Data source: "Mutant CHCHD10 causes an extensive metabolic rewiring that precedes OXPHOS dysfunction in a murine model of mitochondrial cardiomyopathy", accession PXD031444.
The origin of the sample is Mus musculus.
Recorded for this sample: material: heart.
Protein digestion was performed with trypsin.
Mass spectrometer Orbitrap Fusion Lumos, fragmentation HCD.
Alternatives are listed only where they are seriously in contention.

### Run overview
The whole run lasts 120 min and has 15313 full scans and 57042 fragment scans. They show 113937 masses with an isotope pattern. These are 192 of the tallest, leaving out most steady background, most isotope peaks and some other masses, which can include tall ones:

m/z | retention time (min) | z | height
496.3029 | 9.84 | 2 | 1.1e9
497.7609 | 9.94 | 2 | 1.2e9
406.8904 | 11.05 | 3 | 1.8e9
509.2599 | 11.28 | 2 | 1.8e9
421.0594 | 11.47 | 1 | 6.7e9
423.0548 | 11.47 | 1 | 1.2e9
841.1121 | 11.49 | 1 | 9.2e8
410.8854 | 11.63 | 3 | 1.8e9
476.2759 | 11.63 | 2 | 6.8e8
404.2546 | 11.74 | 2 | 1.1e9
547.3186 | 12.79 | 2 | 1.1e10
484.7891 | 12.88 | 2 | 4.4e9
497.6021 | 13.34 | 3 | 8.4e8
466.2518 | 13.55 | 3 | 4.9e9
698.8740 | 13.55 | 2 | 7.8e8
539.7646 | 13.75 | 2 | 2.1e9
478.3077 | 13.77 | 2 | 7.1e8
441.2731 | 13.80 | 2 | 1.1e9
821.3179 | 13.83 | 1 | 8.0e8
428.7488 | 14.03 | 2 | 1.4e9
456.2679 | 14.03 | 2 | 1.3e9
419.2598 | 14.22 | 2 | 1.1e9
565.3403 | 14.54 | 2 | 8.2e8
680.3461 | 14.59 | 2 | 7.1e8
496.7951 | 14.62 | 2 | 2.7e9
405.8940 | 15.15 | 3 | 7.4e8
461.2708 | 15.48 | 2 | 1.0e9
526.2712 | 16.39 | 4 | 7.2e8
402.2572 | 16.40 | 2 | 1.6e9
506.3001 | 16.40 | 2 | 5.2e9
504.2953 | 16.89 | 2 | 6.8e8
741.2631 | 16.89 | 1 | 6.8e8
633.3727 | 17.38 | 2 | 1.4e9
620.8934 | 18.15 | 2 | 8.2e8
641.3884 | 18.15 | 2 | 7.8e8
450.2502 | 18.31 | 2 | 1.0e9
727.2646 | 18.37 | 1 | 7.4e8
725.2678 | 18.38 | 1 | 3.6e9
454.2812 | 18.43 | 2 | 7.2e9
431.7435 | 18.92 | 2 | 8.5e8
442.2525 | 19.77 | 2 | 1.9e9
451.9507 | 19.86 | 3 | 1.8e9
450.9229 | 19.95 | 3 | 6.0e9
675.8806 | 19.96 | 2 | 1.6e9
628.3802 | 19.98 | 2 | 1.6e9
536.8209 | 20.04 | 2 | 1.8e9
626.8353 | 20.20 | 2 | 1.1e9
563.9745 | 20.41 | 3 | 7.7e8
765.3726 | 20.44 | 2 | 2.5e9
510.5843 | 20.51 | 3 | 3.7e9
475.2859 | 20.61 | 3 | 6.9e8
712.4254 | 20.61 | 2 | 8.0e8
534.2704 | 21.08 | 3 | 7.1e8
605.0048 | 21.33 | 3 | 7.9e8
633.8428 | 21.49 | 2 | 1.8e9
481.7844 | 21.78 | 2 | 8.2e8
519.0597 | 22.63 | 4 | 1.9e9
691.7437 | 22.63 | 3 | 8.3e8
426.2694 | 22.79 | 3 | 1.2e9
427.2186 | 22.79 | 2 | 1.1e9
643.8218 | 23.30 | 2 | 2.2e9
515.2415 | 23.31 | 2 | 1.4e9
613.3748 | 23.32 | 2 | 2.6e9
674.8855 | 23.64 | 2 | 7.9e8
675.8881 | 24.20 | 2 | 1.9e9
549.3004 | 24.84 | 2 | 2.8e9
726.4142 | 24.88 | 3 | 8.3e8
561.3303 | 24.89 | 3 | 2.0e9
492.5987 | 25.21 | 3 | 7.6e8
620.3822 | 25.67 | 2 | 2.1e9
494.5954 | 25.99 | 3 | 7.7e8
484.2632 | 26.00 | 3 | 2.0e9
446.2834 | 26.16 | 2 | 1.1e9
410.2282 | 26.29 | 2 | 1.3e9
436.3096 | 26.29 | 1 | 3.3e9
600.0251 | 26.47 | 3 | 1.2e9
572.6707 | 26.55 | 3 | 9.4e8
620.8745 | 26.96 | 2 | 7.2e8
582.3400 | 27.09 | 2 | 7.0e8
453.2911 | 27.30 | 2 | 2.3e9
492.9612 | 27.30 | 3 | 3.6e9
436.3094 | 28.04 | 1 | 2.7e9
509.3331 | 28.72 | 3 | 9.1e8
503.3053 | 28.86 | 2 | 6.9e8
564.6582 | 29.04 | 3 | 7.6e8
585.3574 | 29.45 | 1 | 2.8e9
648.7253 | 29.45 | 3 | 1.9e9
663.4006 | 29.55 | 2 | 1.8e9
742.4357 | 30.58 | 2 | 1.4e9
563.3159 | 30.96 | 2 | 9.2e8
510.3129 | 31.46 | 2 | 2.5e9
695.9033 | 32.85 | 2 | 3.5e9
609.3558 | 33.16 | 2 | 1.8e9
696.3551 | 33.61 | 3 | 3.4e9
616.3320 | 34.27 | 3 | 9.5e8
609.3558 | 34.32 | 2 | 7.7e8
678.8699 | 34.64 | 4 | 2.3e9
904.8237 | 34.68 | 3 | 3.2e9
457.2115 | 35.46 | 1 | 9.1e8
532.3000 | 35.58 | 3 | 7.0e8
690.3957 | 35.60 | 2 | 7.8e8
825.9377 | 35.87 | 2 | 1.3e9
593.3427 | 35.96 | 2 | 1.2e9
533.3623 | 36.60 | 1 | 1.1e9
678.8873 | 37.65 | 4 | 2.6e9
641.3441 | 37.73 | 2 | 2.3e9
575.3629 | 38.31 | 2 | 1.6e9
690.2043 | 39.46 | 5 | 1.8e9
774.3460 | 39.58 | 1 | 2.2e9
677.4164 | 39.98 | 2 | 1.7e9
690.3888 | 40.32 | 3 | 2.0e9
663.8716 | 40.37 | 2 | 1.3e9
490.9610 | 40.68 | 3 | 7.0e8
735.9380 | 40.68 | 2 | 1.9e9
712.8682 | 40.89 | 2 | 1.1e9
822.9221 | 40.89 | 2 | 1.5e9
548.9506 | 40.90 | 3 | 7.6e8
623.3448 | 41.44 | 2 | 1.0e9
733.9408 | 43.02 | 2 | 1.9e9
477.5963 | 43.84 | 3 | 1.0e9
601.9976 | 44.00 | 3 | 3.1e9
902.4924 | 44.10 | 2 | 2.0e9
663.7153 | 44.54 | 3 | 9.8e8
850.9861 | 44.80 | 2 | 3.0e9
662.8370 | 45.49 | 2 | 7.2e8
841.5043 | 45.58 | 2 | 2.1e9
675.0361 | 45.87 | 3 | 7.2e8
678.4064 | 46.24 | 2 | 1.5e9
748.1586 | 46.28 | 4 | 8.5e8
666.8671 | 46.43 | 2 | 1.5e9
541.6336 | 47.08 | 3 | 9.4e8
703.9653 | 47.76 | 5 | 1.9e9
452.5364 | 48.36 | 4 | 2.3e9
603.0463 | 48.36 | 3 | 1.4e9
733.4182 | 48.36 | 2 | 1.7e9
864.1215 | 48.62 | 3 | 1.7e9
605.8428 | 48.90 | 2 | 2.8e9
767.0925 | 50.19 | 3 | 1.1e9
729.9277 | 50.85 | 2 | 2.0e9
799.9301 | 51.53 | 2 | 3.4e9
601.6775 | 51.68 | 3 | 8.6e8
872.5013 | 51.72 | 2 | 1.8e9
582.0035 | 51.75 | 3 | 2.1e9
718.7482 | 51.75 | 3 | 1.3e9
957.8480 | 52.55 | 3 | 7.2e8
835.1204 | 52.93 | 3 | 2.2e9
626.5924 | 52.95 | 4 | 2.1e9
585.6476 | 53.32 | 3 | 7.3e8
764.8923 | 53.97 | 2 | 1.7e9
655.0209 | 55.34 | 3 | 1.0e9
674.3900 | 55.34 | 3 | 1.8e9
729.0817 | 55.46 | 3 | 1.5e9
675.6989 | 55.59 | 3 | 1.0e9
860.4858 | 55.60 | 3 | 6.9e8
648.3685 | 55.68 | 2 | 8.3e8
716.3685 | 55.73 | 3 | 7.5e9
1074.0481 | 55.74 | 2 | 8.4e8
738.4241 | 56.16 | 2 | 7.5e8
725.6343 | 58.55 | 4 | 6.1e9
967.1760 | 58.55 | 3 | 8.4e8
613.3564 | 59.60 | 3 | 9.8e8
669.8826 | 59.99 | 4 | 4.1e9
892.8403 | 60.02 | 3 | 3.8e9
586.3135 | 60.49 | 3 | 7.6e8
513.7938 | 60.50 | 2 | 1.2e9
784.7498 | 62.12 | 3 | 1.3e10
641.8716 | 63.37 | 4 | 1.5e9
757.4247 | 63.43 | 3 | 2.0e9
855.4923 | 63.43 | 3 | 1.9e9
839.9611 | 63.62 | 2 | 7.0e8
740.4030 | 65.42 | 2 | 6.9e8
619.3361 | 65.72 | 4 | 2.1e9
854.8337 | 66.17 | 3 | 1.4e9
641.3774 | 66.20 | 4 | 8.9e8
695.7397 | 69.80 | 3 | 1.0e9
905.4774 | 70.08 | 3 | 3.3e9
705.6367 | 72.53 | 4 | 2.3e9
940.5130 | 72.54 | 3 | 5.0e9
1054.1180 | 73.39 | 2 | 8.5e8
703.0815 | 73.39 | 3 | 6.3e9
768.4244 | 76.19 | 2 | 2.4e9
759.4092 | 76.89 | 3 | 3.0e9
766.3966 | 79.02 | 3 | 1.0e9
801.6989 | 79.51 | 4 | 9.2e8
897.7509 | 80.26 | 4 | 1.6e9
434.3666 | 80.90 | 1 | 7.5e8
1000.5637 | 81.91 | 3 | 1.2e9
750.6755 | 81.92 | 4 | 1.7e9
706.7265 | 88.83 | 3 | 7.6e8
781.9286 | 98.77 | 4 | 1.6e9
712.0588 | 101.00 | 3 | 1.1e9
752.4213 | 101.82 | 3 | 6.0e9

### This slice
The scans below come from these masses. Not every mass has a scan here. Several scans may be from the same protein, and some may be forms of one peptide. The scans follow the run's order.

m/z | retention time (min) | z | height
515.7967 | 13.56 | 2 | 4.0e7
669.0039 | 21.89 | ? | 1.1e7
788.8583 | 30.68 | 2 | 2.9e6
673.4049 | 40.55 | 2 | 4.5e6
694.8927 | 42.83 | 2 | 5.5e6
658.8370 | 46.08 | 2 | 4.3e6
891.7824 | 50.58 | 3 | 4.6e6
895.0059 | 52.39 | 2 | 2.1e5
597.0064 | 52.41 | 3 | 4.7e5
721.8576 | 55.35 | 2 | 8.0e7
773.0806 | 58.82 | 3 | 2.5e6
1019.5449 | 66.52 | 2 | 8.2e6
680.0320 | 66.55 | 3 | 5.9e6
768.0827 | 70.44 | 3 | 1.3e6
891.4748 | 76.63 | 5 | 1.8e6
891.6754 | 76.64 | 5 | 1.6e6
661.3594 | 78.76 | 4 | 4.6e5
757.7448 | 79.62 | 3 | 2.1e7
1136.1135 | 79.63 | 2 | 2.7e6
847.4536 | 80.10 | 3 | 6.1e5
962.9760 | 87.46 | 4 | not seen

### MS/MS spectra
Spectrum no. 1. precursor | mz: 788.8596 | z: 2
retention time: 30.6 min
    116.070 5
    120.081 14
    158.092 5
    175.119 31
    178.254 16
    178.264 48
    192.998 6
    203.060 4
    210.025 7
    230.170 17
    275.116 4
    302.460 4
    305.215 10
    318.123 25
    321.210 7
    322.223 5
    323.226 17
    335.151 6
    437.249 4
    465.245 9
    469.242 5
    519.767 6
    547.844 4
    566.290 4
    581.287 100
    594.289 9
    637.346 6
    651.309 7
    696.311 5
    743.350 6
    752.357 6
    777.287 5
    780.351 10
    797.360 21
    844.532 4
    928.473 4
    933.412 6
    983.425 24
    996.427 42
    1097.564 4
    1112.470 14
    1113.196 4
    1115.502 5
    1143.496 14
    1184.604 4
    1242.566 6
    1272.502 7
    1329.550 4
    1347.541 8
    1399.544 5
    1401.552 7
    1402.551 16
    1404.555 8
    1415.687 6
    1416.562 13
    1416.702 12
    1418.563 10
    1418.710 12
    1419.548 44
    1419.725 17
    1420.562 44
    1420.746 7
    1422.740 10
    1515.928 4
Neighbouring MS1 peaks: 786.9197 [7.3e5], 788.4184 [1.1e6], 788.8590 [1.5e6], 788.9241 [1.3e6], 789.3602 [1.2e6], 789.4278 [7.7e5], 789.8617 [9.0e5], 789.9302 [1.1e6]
What each peak is: y1 at 175.119, y2 at 335.151, y4 at 581.287, y5 at 696.311, y6 at 797.360, y8 at 983.425, y9 at 1112.470, b1 at 465.245, b2 at 594.289, b3 at 651.309, b4 at 780.351, b6 at 996.427, b7 at 1143.496, b8 at 1242.566, y1-NH3 at 158.092, y2-NH3 at 318.123, a1 at 437.249, a2 at 566.290, a4 at 752.357, a7 at 1115.502, imm F at 120.081, cleaved tag at 305.215
Best hit: (tmtpro)-C(cam)EGETDFVC(cam)R
Conf.: 99%
Competing matches: none in contention
Protein: Plasminogen (Plg, P20918)

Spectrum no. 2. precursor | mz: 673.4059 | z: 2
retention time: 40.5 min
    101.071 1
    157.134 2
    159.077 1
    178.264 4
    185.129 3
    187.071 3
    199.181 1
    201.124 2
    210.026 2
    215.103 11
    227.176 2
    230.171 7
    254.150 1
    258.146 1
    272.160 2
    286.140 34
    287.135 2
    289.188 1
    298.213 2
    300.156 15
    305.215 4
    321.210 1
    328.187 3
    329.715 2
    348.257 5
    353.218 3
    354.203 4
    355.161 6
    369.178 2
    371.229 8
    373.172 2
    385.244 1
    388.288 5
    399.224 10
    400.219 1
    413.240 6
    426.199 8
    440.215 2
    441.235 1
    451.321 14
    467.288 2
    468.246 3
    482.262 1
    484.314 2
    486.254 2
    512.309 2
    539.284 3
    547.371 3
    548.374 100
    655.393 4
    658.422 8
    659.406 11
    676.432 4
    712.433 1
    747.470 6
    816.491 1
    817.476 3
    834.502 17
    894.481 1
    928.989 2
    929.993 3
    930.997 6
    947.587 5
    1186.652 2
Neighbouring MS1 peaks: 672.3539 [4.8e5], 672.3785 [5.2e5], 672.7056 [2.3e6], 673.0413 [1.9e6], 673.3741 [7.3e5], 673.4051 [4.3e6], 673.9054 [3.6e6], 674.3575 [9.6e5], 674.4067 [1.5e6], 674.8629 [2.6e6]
What each peak is: y1 at 451.321, y2 at 548.374, y3 at 676.432, y4 at 747.470, y5 at 834.502, y6 at 947.587, b2 at 215.103, b3 at 286.140, b4 at 399.224, b5 at 512.309, y3-H2O at 658.422, y3-NH3 at 659.406, y5-H2O at 816.491, y5-NH3 at 817.476, a3 at 258.146, a4 at 371.229, a5 at 484.314, int AL-CO at 157.134, int SA at 159.077, int AL at 185.129, int DA at 187.071, int LL-CO at 199.181, int LS at 201.124, int LL at 227.176, int LSA-H2O at 254.150, int LSA at 272.160, int SAQ at 287.135, int ALL at 298.213, int DAL at 300.156, int ALLS at 385.244, int LSAQ at 400.219, int DALL at 413.240, imm Q at 101.071, cleaved tag at 305.215
Best hit: VDALLSAQPK(tmtpro)
Conf.: 99%
Competing matches: none in contention
Protein: UDP-glucose:glycoprotein glucosyltransferase 1 (Uggt1, Q6P5E4)

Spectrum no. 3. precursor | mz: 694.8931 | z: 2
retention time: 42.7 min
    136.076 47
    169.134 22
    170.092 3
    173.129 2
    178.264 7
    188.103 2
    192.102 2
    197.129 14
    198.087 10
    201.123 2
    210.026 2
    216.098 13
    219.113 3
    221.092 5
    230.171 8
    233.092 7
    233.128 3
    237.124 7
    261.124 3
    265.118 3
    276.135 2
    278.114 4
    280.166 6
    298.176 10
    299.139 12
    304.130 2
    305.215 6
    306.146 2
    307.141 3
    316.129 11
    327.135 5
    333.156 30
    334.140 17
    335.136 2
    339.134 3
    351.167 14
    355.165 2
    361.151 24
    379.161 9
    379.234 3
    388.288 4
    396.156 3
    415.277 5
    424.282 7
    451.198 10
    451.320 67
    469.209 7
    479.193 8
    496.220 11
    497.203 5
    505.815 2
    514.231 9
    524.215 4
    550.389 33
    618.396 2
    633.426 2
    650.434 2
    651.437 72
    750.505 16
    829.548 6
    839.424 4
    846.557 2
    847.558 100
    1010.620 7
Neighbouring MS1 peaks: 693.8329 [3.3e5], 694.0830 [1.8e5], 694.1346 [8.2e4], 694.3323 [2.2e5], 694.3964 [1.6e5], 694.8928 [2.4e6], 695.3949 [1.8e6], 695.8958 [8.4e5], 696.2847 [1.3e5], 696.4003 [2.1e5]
What each peak is: y1 at 451.320, y2 at 550.389, y3 at 651.437, y4 at 750.505, y5 at 847.558, y5(2+) at 424.282, y6 at 1010.620, y6(2+) at 505.815, b3 at 216.098, b4 at 379.161, y3-H2O at 633.426, y5-H2O at 829.548, y5-H2O(2+) at 415.277, b3-H2O at 198.087, b4-H2O at 361.151, b5-H2O at 524.215, a3 at 188.103, a4 at 351.167, int PV-CO at 169.134, int VT-CO at 173.129, int PV at 197.129, int VT at 201.123, int YP-CO at 233.128, int TY-CO at 237.124, int YP at 261.124, int TY at 265.118, int PVT-H2O at 280.166, int PVT at 298.176, int YY-CO at 299.139, int YY at 327.135, imm Y at 136.076, cleaved tag at 305.215
Best hit: GGTYYPVTVK(tmtpro)
Conf.: 99%
Competing matches: none in contention
Protein: Methylcrotonoyl-CoA carboxylase beta chain, mitochondrial (Mccc2, Q3ULD5)

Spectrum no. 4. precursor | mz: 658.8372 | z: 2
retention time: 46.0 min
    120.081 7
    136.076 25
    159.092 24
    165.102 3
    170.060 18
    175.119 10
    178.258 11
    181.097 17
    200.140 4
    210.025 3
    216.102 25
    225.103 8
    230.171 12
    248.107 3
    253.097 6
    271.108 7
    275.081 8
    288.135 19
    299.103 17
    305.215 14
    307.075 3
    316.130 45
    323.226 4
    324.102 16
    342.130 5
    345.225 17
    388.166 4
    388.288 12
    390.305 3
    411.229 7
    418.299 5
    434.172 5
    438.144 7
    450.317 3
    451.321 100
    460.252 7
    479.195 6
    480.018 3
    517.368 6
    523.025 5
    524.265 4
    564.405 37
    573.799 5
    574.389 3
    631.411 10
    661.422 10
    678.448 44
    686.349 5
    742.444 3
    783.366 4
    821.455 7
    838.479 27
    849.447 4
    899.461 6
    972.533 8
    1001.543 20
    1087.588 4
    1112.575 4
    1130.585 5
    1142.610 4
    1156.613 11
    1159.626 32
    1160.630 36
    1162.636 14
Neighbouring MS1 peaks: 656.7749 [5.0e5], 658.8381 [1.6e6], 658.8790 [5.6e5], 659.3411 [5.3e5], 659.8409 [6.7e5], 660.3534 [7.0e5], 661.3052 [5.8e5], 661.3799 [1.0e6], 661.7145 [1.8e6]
What each peak is: y1 at 451.321, y2 at 564.405, y3 at 678.448, y4 at 838.479, y5 at 1001.543, y6 at 1130.585, b2 at 316.130, b3 at 479.195, y3-NH3 at 661.422, y4-NH3 at 821.455, y4-NH3(2+) at 411.229, y6-H2O at 1112.575, a2 at 288.135, int C(cam)N at 275.081, int YC(cam) at 324.102, int C(cam)NL at 388.166, int YC(cam)N at 438.144, imm Y at 136.076, imm W at 159.092, cleaved tag at 305.215
Best hit: WEYC(cam)NLK(tmtpro)
Conf.: 99%
Competing matches: none in contention
Protein: Plasminogen (Plg, P20918)

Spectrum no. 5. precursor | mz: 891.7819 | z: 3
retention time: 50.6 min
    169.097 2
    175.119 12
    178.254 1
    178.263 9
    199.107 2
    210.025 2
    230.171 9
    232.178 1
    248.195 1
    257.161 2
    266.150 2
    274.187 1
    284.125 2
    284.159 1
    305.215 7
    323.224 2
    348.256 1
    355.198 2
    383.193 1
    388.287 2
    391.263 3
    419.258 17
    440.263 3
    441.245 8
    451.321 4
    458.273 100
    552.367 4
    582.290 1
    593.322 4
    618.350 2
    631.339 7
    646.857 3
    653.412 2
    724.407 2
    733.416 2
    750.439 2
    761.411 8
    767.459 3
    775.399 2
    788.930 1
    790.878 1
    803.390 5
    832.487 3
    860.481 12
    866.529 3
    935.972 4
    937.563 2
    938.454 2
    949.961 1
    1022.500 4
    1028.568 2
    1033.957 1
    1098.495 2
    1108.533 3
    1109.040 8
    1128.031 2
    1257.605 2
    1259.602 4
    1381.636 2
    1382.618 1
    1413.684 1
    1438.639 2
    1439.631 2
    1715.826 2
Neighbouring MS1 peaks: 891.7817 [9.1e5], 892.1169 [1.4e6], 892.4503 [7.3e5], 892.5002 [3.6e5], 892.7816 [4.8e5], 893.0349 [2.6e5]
What each peak is: y1 at 175.119, y2 at 274.187, y4 at 458.273, y7 at 775.399, y8 at 938.454, y9 at 1098.495, y11 at 1381.636, y12 at 1438.639, y13(2+) at 935.972, y17(2+) at 1128.031, b1 at 419.258, b3 at 631.339, b5 at 803.390, b6(2+) at 618.350, b7(2+) at 646.857, b11(2+) at 949.961, b14(2+) at 1108.533, y2-NH3 at 257.161, y4-H2O at 440.263, y4-NH3 at 441.245, a1 at 391.263, int PSV-H2O at 266.150, int PSV at 284.159, cleaved tag at 305.215, b14(2+) isotope at 1109.040, y12 isotope at 1439.631
Best hit: (tmtpro)-NPDGDK(tmtpro)GPWC(cam)YTTDPSVR
Conf.: 99%
Competing matches: none in contention
Protein: Plasminogen (Plg, P20918)

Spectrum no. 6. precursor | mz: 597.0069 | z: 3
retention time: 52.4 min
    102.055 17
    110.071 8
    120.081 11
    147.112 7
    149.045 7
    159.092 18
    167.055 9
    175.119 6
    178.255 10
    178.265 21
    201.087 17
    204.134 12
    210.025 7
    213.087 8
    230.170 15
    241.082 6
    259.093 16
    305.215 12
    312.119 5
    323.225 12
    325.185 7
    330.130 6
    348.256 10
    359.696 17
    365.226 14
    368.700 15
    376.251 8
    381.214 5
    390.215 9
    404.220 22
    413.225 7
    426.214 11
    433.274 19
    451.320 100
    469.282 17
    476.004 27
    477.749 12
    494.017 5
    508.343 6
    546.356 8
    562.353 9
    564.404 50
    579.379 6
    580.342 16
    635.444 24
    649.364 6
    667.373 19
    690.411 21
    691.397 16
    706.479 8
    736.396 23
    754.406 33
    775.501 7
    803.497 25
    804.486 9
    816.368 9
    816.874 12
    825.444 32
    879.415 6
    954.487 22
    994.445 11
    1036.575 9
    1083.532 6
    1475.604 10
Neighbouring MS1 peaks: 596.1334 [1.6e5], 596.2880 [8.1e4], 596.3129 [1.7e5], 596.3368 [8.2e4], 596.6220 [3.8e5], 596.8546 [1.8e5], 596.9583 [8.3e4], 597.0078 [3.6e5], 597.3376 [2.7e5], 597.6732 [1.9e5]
What each peak is: y1 at 451.320, y2 at 564.404, y3 at 635.444, y4 at 706.479, b1 at 433.274, b2 at 580.342, b3 at 667.373, b4 at 754.406, b5 at 825.444, b6 at 954.487, b7 at 1083.532, b3-H2O at 649.364, b4-H2O at 736.396, int AEE-H2O at 312.119, int AEE at 330.130, imm E at 102.055, imm F at 120.081, cleaved tag at 305.215
Best hit: (tmtpro)-QFSSAEEAALK(tmtpro)
Conf.: 99%
Competing matches: none in contention
Protein: Methylcrotonoyl-CoA carboxylase beta chain, mitochondrial (Mccc2, Q3ULD5)

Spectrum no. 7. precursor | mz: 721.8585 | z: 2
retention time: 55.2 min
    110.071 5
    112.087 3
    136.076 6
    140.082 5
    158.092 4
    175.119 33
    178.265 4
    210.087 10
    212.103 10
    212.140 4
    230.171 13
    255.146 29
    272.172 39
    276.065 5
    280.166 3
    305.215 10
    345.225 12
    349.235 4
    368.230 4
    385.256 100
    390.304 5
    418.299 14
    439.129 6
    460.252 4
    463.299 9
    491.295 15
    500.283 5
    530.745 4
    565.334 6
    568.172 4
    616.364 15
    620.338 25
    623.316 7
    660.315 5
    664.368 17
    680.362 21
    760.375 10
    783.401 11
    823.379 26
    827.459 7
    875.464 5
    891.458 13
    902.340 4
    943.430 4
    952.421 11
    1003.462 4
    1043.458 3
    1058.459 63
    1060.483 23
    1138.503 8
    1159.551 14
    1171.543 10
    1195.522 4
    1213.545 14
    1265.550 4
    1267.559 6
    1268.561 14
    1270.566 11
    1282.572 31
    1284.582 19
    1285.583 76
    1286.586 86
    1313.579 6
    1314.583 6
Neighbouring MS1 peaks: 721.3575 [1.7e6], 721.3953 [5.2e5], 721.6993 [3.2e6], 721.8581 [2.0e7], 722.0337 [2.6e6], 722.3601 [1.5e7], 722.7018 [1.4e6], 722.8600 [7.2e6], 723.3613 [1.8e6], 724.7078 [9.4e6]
What each peak is: y1 at 175.119, y2 at 272.172, y3 at 385.256, y4 at 500.283, y5 at 660.315, y6 at 823.379, y7 at 952.421, b1 at 491.295, b2 at 620.338, b3 at 783.401, b4 at 943.430, b5 at 1058.459, b6 at 1171.543, y1-NH3 at 158.092, y2-NH3 at 255.146, y3-NH3 at 368.230, a1 at 463.299, int C(cam)D at 276.065, int YC(cam)D at 439.129, int EYC(cam)D at 568.172, imm R-NH3 at 112.087, imm Y at 136.076, cleaved tag at 305.215
Best hit: (tmtpro)-WEYC(cam)DIPR
Conf.: 99%
Competing matches: none in contention
Protein: Plasminogen (Plg, P20918)
Probable second peptide in the scan: (tmtpro)-IM(ox)DPNIVGNEHYDVAR, 3+, precursor 721.70. Ions: y3 at 345.225, y4 at 460.252, b2 at 565.334, y5 at 623.316, b3 at 680.362, y6 at 760.375, b5 at 891.458, y8 at 1003.462, y9 at 1060.483, y10 at 1159.551

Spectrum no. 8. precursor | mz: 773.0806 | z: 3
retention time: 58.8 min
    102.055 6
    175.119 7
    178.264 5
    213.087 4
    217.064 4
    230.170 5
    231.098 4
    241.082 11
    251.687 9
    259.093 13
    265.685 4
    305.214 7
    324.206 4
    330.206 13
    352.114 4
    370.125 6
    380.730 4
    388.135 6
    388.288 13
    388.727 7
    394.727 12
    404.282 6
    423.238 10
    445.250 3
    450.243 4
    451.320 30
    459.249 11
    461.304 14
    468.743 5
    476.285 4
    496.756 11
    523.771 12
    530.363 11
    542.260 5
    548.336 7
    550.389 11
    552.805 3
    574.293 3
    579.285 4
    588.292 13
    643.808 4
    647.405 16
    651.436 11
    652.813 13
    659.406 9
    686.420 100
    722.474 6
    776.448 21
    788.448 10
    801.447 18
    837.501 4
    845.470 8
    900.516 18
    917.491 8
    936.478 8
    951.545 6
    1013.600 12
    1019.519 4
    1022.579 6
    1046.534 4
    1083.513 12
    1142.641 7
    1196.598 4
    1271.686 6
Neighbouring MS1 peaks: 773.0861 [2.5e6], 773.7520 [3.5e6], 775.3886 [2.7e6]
What each peak is: y1 at 451.320, y2 at 550.389, y3 at 651.436, y4 at 722.474, y5 at 837.501, y6 at 951.545, y7 at 1022.579, b1 at 404.282, b3 at 548.336, b4 at 647.405, b5 at 776.448, b6 at 936.478, b7 at 1083.513, b8 at 1196.598, b7-CH4SO at 1019.519, imm E at 102.055, cleaved tag at 305.214
Best hit: (tmtpro)-VSGVEC(cam)M(ox)IVANDATVK(tmtpro)
Conf.: 90%
Competing matches: none in contention
Protein: Methylcrotonoyl-CoA carboxylase beta chain, mitochondrial (Mccc2, Q3ULD5)

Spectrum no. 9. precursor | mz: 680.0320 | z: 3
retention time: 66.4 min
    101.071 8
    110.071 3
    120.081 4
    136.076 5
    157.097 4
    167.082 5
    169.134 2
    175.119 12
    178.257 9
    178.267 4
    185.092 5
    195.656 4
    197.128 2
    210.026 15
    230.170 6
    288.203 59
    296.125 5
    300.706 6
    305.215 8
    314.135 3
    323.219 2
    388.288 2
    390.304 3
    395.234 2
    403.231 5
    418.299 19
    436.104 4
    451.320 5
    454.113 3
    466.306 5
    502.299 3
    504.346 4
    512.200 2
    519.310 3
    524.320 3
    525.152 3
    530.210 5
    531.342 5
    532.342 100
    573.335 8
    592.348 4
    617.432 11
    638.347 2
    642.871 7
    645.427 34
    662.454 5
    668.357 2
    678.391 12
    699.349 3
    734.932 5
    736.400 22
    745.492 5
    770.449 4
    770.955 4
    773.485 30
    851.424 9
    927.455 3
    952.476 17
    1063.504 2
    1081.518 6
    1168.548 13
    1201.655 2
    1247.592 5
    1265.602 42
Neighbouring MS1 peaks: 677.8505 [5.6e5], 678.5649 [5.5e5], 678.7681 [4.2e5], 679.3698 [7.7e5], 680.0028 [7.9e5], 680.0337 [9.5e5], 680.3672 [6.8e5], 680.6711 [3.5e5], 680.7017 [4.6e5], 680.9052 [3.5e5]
What each peak is: y1 at 175.119, y2 at 288.203, y3 at 403.231, y4 at 502.299, y5 at 573.335, y6 at 736.400, y7 at 851.424, y8 at 952.476, y9 at 1081.518, y10 at 1168.548, y11 at 1265.602, b1 at 418.299, b2 at 532.342, b3 at 645.427, b4 at 773.485, y9-H2O at 1063.504, y11-H2O at 1247.592, a1 at 390.304, a2 at 504.346, a3 at 617.432, a4 at 745.492, int PS-CO at 157.097, int PS-H2O at 167.082, int PS at 185.092, int PSE-H2O at 296.125, int PSE at 314.135, int PSETD at 530.210, imm Q at 101.071, imm Y at 136.076, cleaved tag at 305.215
Best hit: (tmtpro)-LNIQPSETDYAVDIR
Conf.: 99%
Competing matches: none in contention
Protein: UDP-glucose:glycoprotein glucosyltransferase 1 (Uggt1, Q6P5E4)

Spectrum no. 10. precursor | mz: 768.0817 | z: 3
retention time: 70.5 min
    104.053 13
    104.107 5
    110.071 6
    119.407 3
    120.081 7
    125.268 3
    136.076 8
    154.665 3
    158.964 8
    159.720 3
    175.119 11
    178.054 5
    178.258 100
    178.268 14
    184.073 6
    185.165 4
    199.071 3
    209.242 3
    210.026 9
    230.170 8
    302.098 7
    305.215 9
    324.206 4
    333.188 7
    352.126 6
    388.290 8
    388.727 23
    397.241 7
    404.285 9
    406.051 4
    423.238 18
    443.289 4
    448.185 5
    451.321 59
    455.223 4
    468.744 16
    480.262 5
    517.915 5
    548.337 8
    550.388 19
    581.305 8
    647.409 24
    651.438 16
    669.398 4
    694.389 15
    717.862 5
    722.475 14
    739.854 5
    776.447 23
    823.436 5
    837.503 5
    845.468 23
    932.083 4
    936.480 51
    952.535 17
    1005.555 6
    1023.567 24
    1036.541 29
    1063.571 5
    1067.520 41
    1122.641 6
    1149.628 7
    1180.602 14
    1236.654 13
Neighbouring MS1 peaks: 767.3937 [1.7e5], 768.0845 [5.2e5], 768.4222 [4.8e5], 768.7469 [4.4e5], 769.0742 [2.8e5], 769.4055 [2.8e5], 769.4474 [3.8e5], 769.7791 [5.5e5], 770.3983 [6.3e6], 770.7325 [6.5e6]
Relative to scan 8, the neutral mass is about 15.00 Da lighter. Recurring here: scan 8's b4, b5, b6, y1, y2, y3, y4 and y5.
What each peak is: y1 at 451.321, y2 at 550.388, y3 at 651.438, y4 at 722.475, y5 at 837.503, y6 at 952.535, y7 at 1023.567, y8 at 1122.641, b1 at 404.285, b3 at 548.337, b4 at 647.409, b5 at 776.447, b6 at 936.480, b7 at 1067.520, b8 at 1180.602, y7-H2O at 1005.555, int AN(deam)D at 302.098, imm M at 104.053, cleaved tag at 305.215
Best hit: (tmtpro)-VSGVEC(cam)MIVAN(deam)DATVK(tmtpro)
Conf.: 99%
Competing matches: none in contention
Protein: Methylcrotonoyl-CoA carboxylase beta chain, mitochondrial (Mccc2, Q3ULD5)

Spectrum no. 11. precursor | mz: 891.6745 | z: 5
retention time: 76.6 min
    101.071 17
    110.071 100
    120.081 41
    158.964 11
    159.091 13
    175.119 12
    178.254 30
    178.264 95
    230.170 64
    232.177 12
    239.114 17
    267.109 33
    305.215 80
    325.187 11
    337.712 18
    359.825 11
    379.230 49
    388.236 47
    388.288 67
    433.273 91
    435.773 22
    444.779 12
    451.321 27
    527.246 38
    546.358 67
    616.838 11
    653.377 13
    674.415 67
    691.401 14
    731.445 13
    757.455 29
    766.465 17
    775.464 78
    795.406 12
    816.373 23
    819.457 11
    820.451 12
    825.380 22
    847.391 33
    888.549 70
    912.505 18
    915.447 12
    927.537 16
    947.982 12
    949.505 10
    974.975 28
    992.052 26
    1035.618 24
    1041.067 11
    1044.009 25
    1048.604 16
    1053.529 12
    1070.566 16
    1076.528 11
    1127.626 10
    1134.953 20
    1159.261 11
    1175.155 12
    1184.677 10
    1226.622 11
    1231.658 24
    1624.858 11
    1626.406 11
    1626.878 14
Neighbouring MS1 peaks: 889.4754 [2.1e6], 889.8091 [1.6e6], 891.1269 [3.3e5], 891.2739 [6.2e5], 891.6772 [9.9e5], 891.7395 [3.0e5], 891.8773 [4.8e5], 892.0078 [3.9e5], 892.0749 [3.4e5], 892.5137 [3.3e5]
What each peak is: y4 at 527.246, y8 at 1231.658, y11(2+) at 795.406, y14(2+) at 974.975, y26(3+) at 1226.622, b1 at 433.273, b2 at 546.358, b3 at 674.415, b4 at 775.464, b5 at 888.549, b6 at 1035.618, b10(2+) at 927.537, b11(2+) at 992.052, b12(2+) at 1048.604, b14(2+) at 1127.626, y13-H2O(2+) at 915.447, b4-H2O at 757.455, b15-H2O(2+) at 1175.155, int HT at 239.114, int HE at 267.109, int QEEK(tmtpro) at 819.457, imm Q at 101.071, imm H at 110.071, imm F at 120.081, cleaved tag at 305.215
Best hit: (tmtpro)-QLQTLFQEEK(tmtpro)ELGTLHTEETQEGSQK(tmtpro)HEEL isolated at M+2
Conf.: 90%
Competing matches: none in contention
Protein: UDP-glucose:glycoprotein glucosyltransferase 1 (Uggt1, Q6P5E4)

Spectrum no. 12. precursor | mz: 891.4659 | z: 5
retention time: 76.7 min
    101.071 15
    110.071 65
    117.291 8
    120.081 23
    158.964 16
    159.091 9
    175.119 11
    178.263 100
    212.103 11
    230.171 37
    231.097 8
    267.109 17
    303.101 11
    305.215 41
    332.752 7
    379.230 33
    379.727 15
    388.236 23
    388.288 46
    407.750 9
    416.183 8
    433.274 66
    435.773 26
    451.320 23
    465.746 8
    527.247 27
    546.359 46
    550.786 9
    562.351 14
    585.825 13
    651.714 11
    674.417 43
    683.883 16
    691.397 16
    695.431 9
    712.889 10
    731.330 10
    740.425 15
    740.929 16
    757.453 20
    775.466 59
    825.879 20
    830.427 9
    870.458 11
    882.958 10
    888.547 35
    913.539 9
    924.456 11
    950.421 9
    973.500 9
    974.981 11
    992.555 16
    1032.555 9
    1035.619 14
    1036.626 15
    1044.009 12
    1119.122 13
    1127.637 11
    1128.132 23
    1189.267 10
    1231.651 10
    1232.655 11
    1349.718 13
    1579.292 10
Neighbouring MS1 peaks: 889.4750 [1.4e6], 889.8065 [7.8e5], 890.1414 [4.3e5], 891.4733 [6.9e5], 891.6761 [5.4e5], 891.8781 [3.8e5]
What each peak is: y4 at 527.247, y13(2+) at 924.456, y14(2+) at 974.981, y25(3+) at 1189.267, b1 at 433.274, b2 at 546.359, b3 at 674.417, b4 at 775.466, b5 at 888.547, b6 at 1035.619, b11(2+) at 992.555, b14(2+) at 1128.132, b4-H2O at 757.453, b14-H2O(2+) at 1119.122, int EEK(tmtpro) at 691.397, imm Q at 101.071, imm H at 110.071, imm F at 120.081, cleaved tag at 305.215, b6 isotope at 1036.626
Best hit: (tmtpro)-QLQTLFQ(deam)EEK(tmtpro)ELGTLHTEETQEGSQK(tmtpro)HEEL
Conf.: 70%
Competing matches: (tmtpro)-QLQTLFQEEK(tmtpro)ELGTLHTEETQEGSQK(tmtpro)HEEL isolated at M+1 (prob. 10%)
Either deamidation, or the instrument picked a heavier isotope.
Protein: UDP-glucose:glycoprotein glucosyltransferase 1 (Uggt1, Q6P5E4), if the peptide is right

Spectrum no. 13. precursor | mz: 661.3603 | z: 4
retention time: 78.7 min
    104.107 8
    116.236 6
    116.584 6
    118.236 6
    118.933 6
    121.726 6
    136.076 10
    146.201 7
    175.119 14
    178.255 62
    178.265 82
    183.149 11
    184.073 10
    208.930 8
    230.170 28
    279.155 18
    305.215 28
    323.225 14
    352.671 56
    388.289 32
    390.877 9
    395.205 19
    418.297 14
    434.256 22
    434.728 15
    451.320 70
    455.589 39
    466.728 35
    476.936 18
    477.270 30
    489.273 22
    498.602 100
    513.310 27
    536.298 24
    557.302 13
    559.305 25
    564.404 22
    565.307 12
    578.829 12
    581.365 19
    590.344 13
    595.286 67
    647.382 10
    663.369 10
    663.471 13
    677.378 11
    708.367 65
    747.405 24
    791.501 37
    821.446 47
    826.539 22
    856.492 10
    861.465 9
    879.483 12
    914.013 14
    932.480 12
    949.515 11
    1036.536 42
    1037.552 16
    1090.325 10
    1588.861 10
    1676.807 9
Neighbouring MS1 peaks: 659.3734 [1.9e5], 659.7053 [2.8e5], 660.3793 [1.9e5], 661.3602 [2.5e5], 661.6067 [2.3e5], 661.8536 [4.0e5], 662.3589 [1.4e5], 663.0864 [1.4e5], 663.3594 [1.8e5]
What each peak is: y1 at 175.119, y3 at 395.205, y5 at 595.286, y6 at 708.367, y7 at 821.446, y8 at 949.515, y9 at 1036.536, b2 at 557.302, b2(2+) at 279.155, b3(2+) at 352.671, b5(2+) at 466.728, b6(3+) at 455.589, b7(2+) at 747.405, b7(3+) at 498.602, b8(3+) at 536.298, b9(3+) at 565.307, y8-NH3 at 932.480, b8-H2O at 1588.861, int DK(tmtpro)E at 677.378, imm Y at 136.076, cleaved tag at 305.215
Best hit: (tmtpro)-HDM(ox)LDK(tmtpro)EISQLIAEGYR
Conf.: 99%
Competing matches: none in contention
Protein: DNA repair protein SWI5 homolog (Swi5, Q8K3D3)

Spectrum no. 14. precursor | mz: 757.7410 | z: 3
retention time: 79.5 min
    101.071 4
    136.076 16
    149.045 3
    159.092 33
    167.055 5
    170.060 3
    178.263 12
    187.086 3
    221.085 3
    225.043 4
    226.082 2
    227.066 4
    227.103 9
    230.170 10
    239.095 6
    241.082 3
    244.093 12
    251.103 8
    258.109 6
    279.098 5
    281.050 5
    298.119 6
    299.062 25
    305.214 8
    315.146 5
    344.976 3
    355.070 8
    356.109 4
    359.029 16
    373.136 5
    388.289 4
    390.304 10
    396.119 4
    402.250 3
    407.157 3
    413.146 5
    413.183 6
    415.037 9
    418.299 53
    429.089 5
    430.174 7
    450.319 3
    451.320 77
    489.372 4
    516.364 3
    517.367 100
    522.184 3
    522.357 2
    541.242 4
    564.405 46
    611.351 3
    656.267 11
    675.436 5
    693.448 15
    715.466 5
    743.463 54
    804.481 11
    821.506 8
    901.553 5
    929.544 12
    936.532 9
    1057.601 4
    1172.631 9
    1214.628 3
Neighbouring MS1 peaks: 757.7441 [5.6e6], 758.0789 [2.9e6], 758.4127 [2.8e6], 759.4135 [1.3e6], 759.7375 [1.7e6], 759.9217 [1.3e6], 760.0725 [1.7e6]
What each peak is: y1 at 451.320, y2 at 564.405, y3 at 693.448, y4 at 821.506, y5 at 936.532, y7 at 1214.628, b1 at 418.299, b2 at 517.367, b4 at 743.463, b5 at 929.544, b6 at 1057.601, b7 at 1172.631, y3-H2O at 675.436, y4-NH3 at 804.481, y4-H2O(2+) at 402.250, a1 at 390.304, a2 at 489.372, a4 at 715.466, a5 at 901.553, int PE at 227.103, int QD at 244.093, int DY-CO at 251.103, int QE at 258.109, int DY at 279.098, int WQ at 315.146, int DQE at 373.136, int QDY at 407.157, int PEW at 413.183, int WQD at 430.174, int QDYD at 522.184, int PEWQ at 541.242, int PEWQD at 656.267, imm Q at 101.071, imm Y at 136.076, imm W at 159.092, cleaved tag at 305.214
Best hit: (tmtpro)-IVPEWQDYDQEIK(tmtpro)
Conf.: 90%
Competing matches: none in contention
Protein: UDP-glucose:glycoprotein glucosyltransferase 1 (Uggt1, Q6P5E4)

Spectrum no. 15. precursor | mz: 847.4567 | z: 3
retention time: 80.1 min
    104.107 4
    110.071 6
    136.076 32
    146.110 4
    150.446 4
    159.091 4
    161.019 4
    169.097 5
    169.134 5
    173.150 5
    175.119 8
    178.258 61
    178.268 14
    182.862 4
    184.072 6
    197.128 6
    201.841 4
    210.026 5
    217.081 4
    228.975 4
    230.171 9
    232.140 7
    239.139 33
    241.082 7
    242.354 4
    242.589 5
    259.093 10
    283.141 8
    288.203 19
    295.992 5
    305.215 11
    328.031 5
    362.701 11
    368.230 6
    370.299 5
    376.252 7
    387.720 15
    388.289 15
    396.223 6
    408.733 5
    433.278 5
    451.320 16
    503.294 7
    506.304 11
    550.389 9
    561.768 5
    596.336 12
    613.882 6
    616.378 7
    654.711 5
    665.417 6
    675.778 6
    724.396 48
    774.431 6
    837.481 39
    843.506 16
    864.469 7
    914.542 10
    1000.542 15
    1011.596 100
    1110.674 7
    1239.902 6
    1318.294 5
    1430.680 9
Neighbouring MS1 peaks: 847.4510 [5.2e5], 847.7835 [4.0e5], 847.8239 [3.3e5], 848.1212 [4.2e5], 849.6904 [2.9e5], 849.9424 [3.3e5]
What each peak is: y1 at 175.119, y2 at 232.140, y5 at 503.294, y6 at 616.378, y9 at 843.506, y10 at 914.542, y11 at 1011.596, y11(2+) at 506.304, y12 at 1110.674, b1 at 376.252, b2 at 433.278, b3 at 596.336, b4 at 724.396, b5 at 837.481, b6 at 1000.542, b10 at 1430.680, int PA at 169.097, int VP-CO at 169.134, int VP at 197.128, int EE-H2O at 241.082, int EE at 259.093, int PAGG at 283.141, int PAGGI at 396.223, imm Y at 136.076, cleaved tag at 305.215
Best hit: (tmtpro)-AGYQLYGDEEVPAGGIITGIGR
Conf.: 90%
Competing matches: none in contention
Protein: Methylcrotonoyl-CoA carboxylase beta chain, mitochondrial (Mccc2, Q3ULD5)

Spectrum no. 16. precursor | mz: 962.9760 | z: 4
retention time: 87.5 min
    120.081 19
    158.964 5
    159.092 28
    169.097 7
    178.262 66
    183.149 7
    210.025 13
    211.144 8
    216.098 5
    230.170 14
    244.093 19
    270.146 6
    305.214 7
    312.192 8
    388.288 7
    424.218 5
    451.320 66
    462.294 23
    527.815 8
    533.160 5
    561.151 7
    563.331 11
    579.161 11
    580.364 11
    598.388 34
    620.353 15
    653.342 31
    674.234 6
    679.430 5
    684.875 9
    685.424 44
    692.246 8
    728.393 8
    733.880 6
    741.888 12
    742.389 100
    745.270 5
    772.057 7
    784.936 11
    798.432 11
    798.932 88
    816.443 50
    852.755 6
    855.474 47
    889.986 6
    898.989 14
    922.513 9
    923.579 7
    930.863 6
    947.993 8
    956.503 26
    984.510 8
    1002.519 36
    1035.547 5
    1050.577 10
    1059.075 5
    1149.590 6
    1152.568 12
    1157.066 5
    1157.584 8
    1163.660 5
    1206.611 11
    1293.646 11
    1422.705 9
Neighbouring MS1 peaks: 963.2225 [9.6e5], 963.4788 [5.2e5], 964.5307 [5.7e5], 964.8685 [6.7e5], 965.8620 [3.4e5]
What each peak is: -
Best hit: no reliable match

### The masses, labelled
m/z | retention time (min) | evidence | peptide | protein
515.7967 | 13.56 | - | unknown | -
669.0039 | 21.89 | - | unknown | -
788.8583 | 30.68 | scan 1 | (tmtpro)-C(cam)EGETDFVC(cam)R | Plg
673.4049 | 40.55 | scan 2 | VDALLSAQPK(tmtpro) | Uggt1
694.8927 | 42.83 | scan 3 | GGTYYPVTVK(tmtpro) | Mccc2
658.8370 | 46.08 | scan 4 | WEYC(cam)NLK(tmtpro) | Plg
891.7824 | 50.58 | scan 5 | (tmtpro)-NPDGDK(tmtpro)GPWC(cam)YTTDPSVR | Plg
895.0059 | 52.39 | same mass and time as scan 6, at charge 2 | (tmtpro)-QFSSAEEAALK(tmtpro) | Mccc2
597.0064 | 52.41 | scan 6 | (tmtpro)-QFSSAEEAALK(tmtpro) | Mccc2
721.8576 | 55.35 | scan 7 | (tmtpro)-WEYC(cam)DIPR | Plg
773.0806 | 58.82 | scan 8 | (tmtpro)-VSGVEC(cam)M(ox)IVANDATVK(tmtpro) | Mccc2
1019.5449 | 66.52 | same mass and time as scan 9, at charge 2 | (tmtpro)-LNIQPSETDYAVDIR | Uggt1
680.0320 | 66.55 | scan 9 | (tmtpro)-LNIQPSETDYAVDIR | Uggt1
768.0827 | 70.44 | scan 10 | (tmtpro)-VSGVEC(cam)MIVAN(deam)DATVK(tmtpro) | Mccc2
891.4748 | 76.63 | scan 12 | (tmtpro)-QLQTLFQ(deam)EEK(tmtpro)ELGTLHTEETQEGSQK(tmtpro)HEEL (uncertain) | Uggt1, if the peptide is right
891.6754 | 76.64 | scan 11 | (tmtpro)-QLQTLFQEEK(tmtpro)ELGTLHTEETQEGSQK(tmtpro)HEEL isolated at M+2 | Uggt1
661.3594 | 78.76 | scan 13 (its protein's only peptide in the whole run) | (tmtpro)-HDM(ox)LDK(tmtpro)EISQLIAEGYR | Swi5 (rests on one peptide)
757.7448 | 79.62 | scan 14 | (tmtpro)-IVPEWQDYDQEIK(tmtpro) | Uggt1
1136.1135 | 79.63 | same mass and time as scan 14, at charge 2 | (tmtpro)-IVPEWQDYDQEIK(tmtpro) | Uggt1
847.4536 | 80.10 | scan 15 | (tmtpro)-AGYQLYGDEEVPAGGIITGIGR | Mccc2
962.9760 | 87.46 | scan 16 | unknown | -

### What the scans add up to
- Scans 1, 4, 5 and 7: 4 peptides of Plasminogen (Plg, P20918). These scans cover residues 53-62, 254-261 and 428-452 of its 812 residues.
- Scans 2, 9, 11 and 14: 4 peptides of UDP-glucose:glycoprotein glucosyltransferase 1 (Uggt1, Q6P5E4). These scans cover residues 440-454, 950-959 and 1509-1551 of its 1551 residues. Scan 12 may belong here too.
- Scans 3, 6, 8, 10 and 15: 4 peptides of Methylcrotonoyl-CoA carboxylase beta chain, mitochondrial (Mccc2, Q3ULD5). These scans cover residues 104-151 and 496-506 of its 563 residues.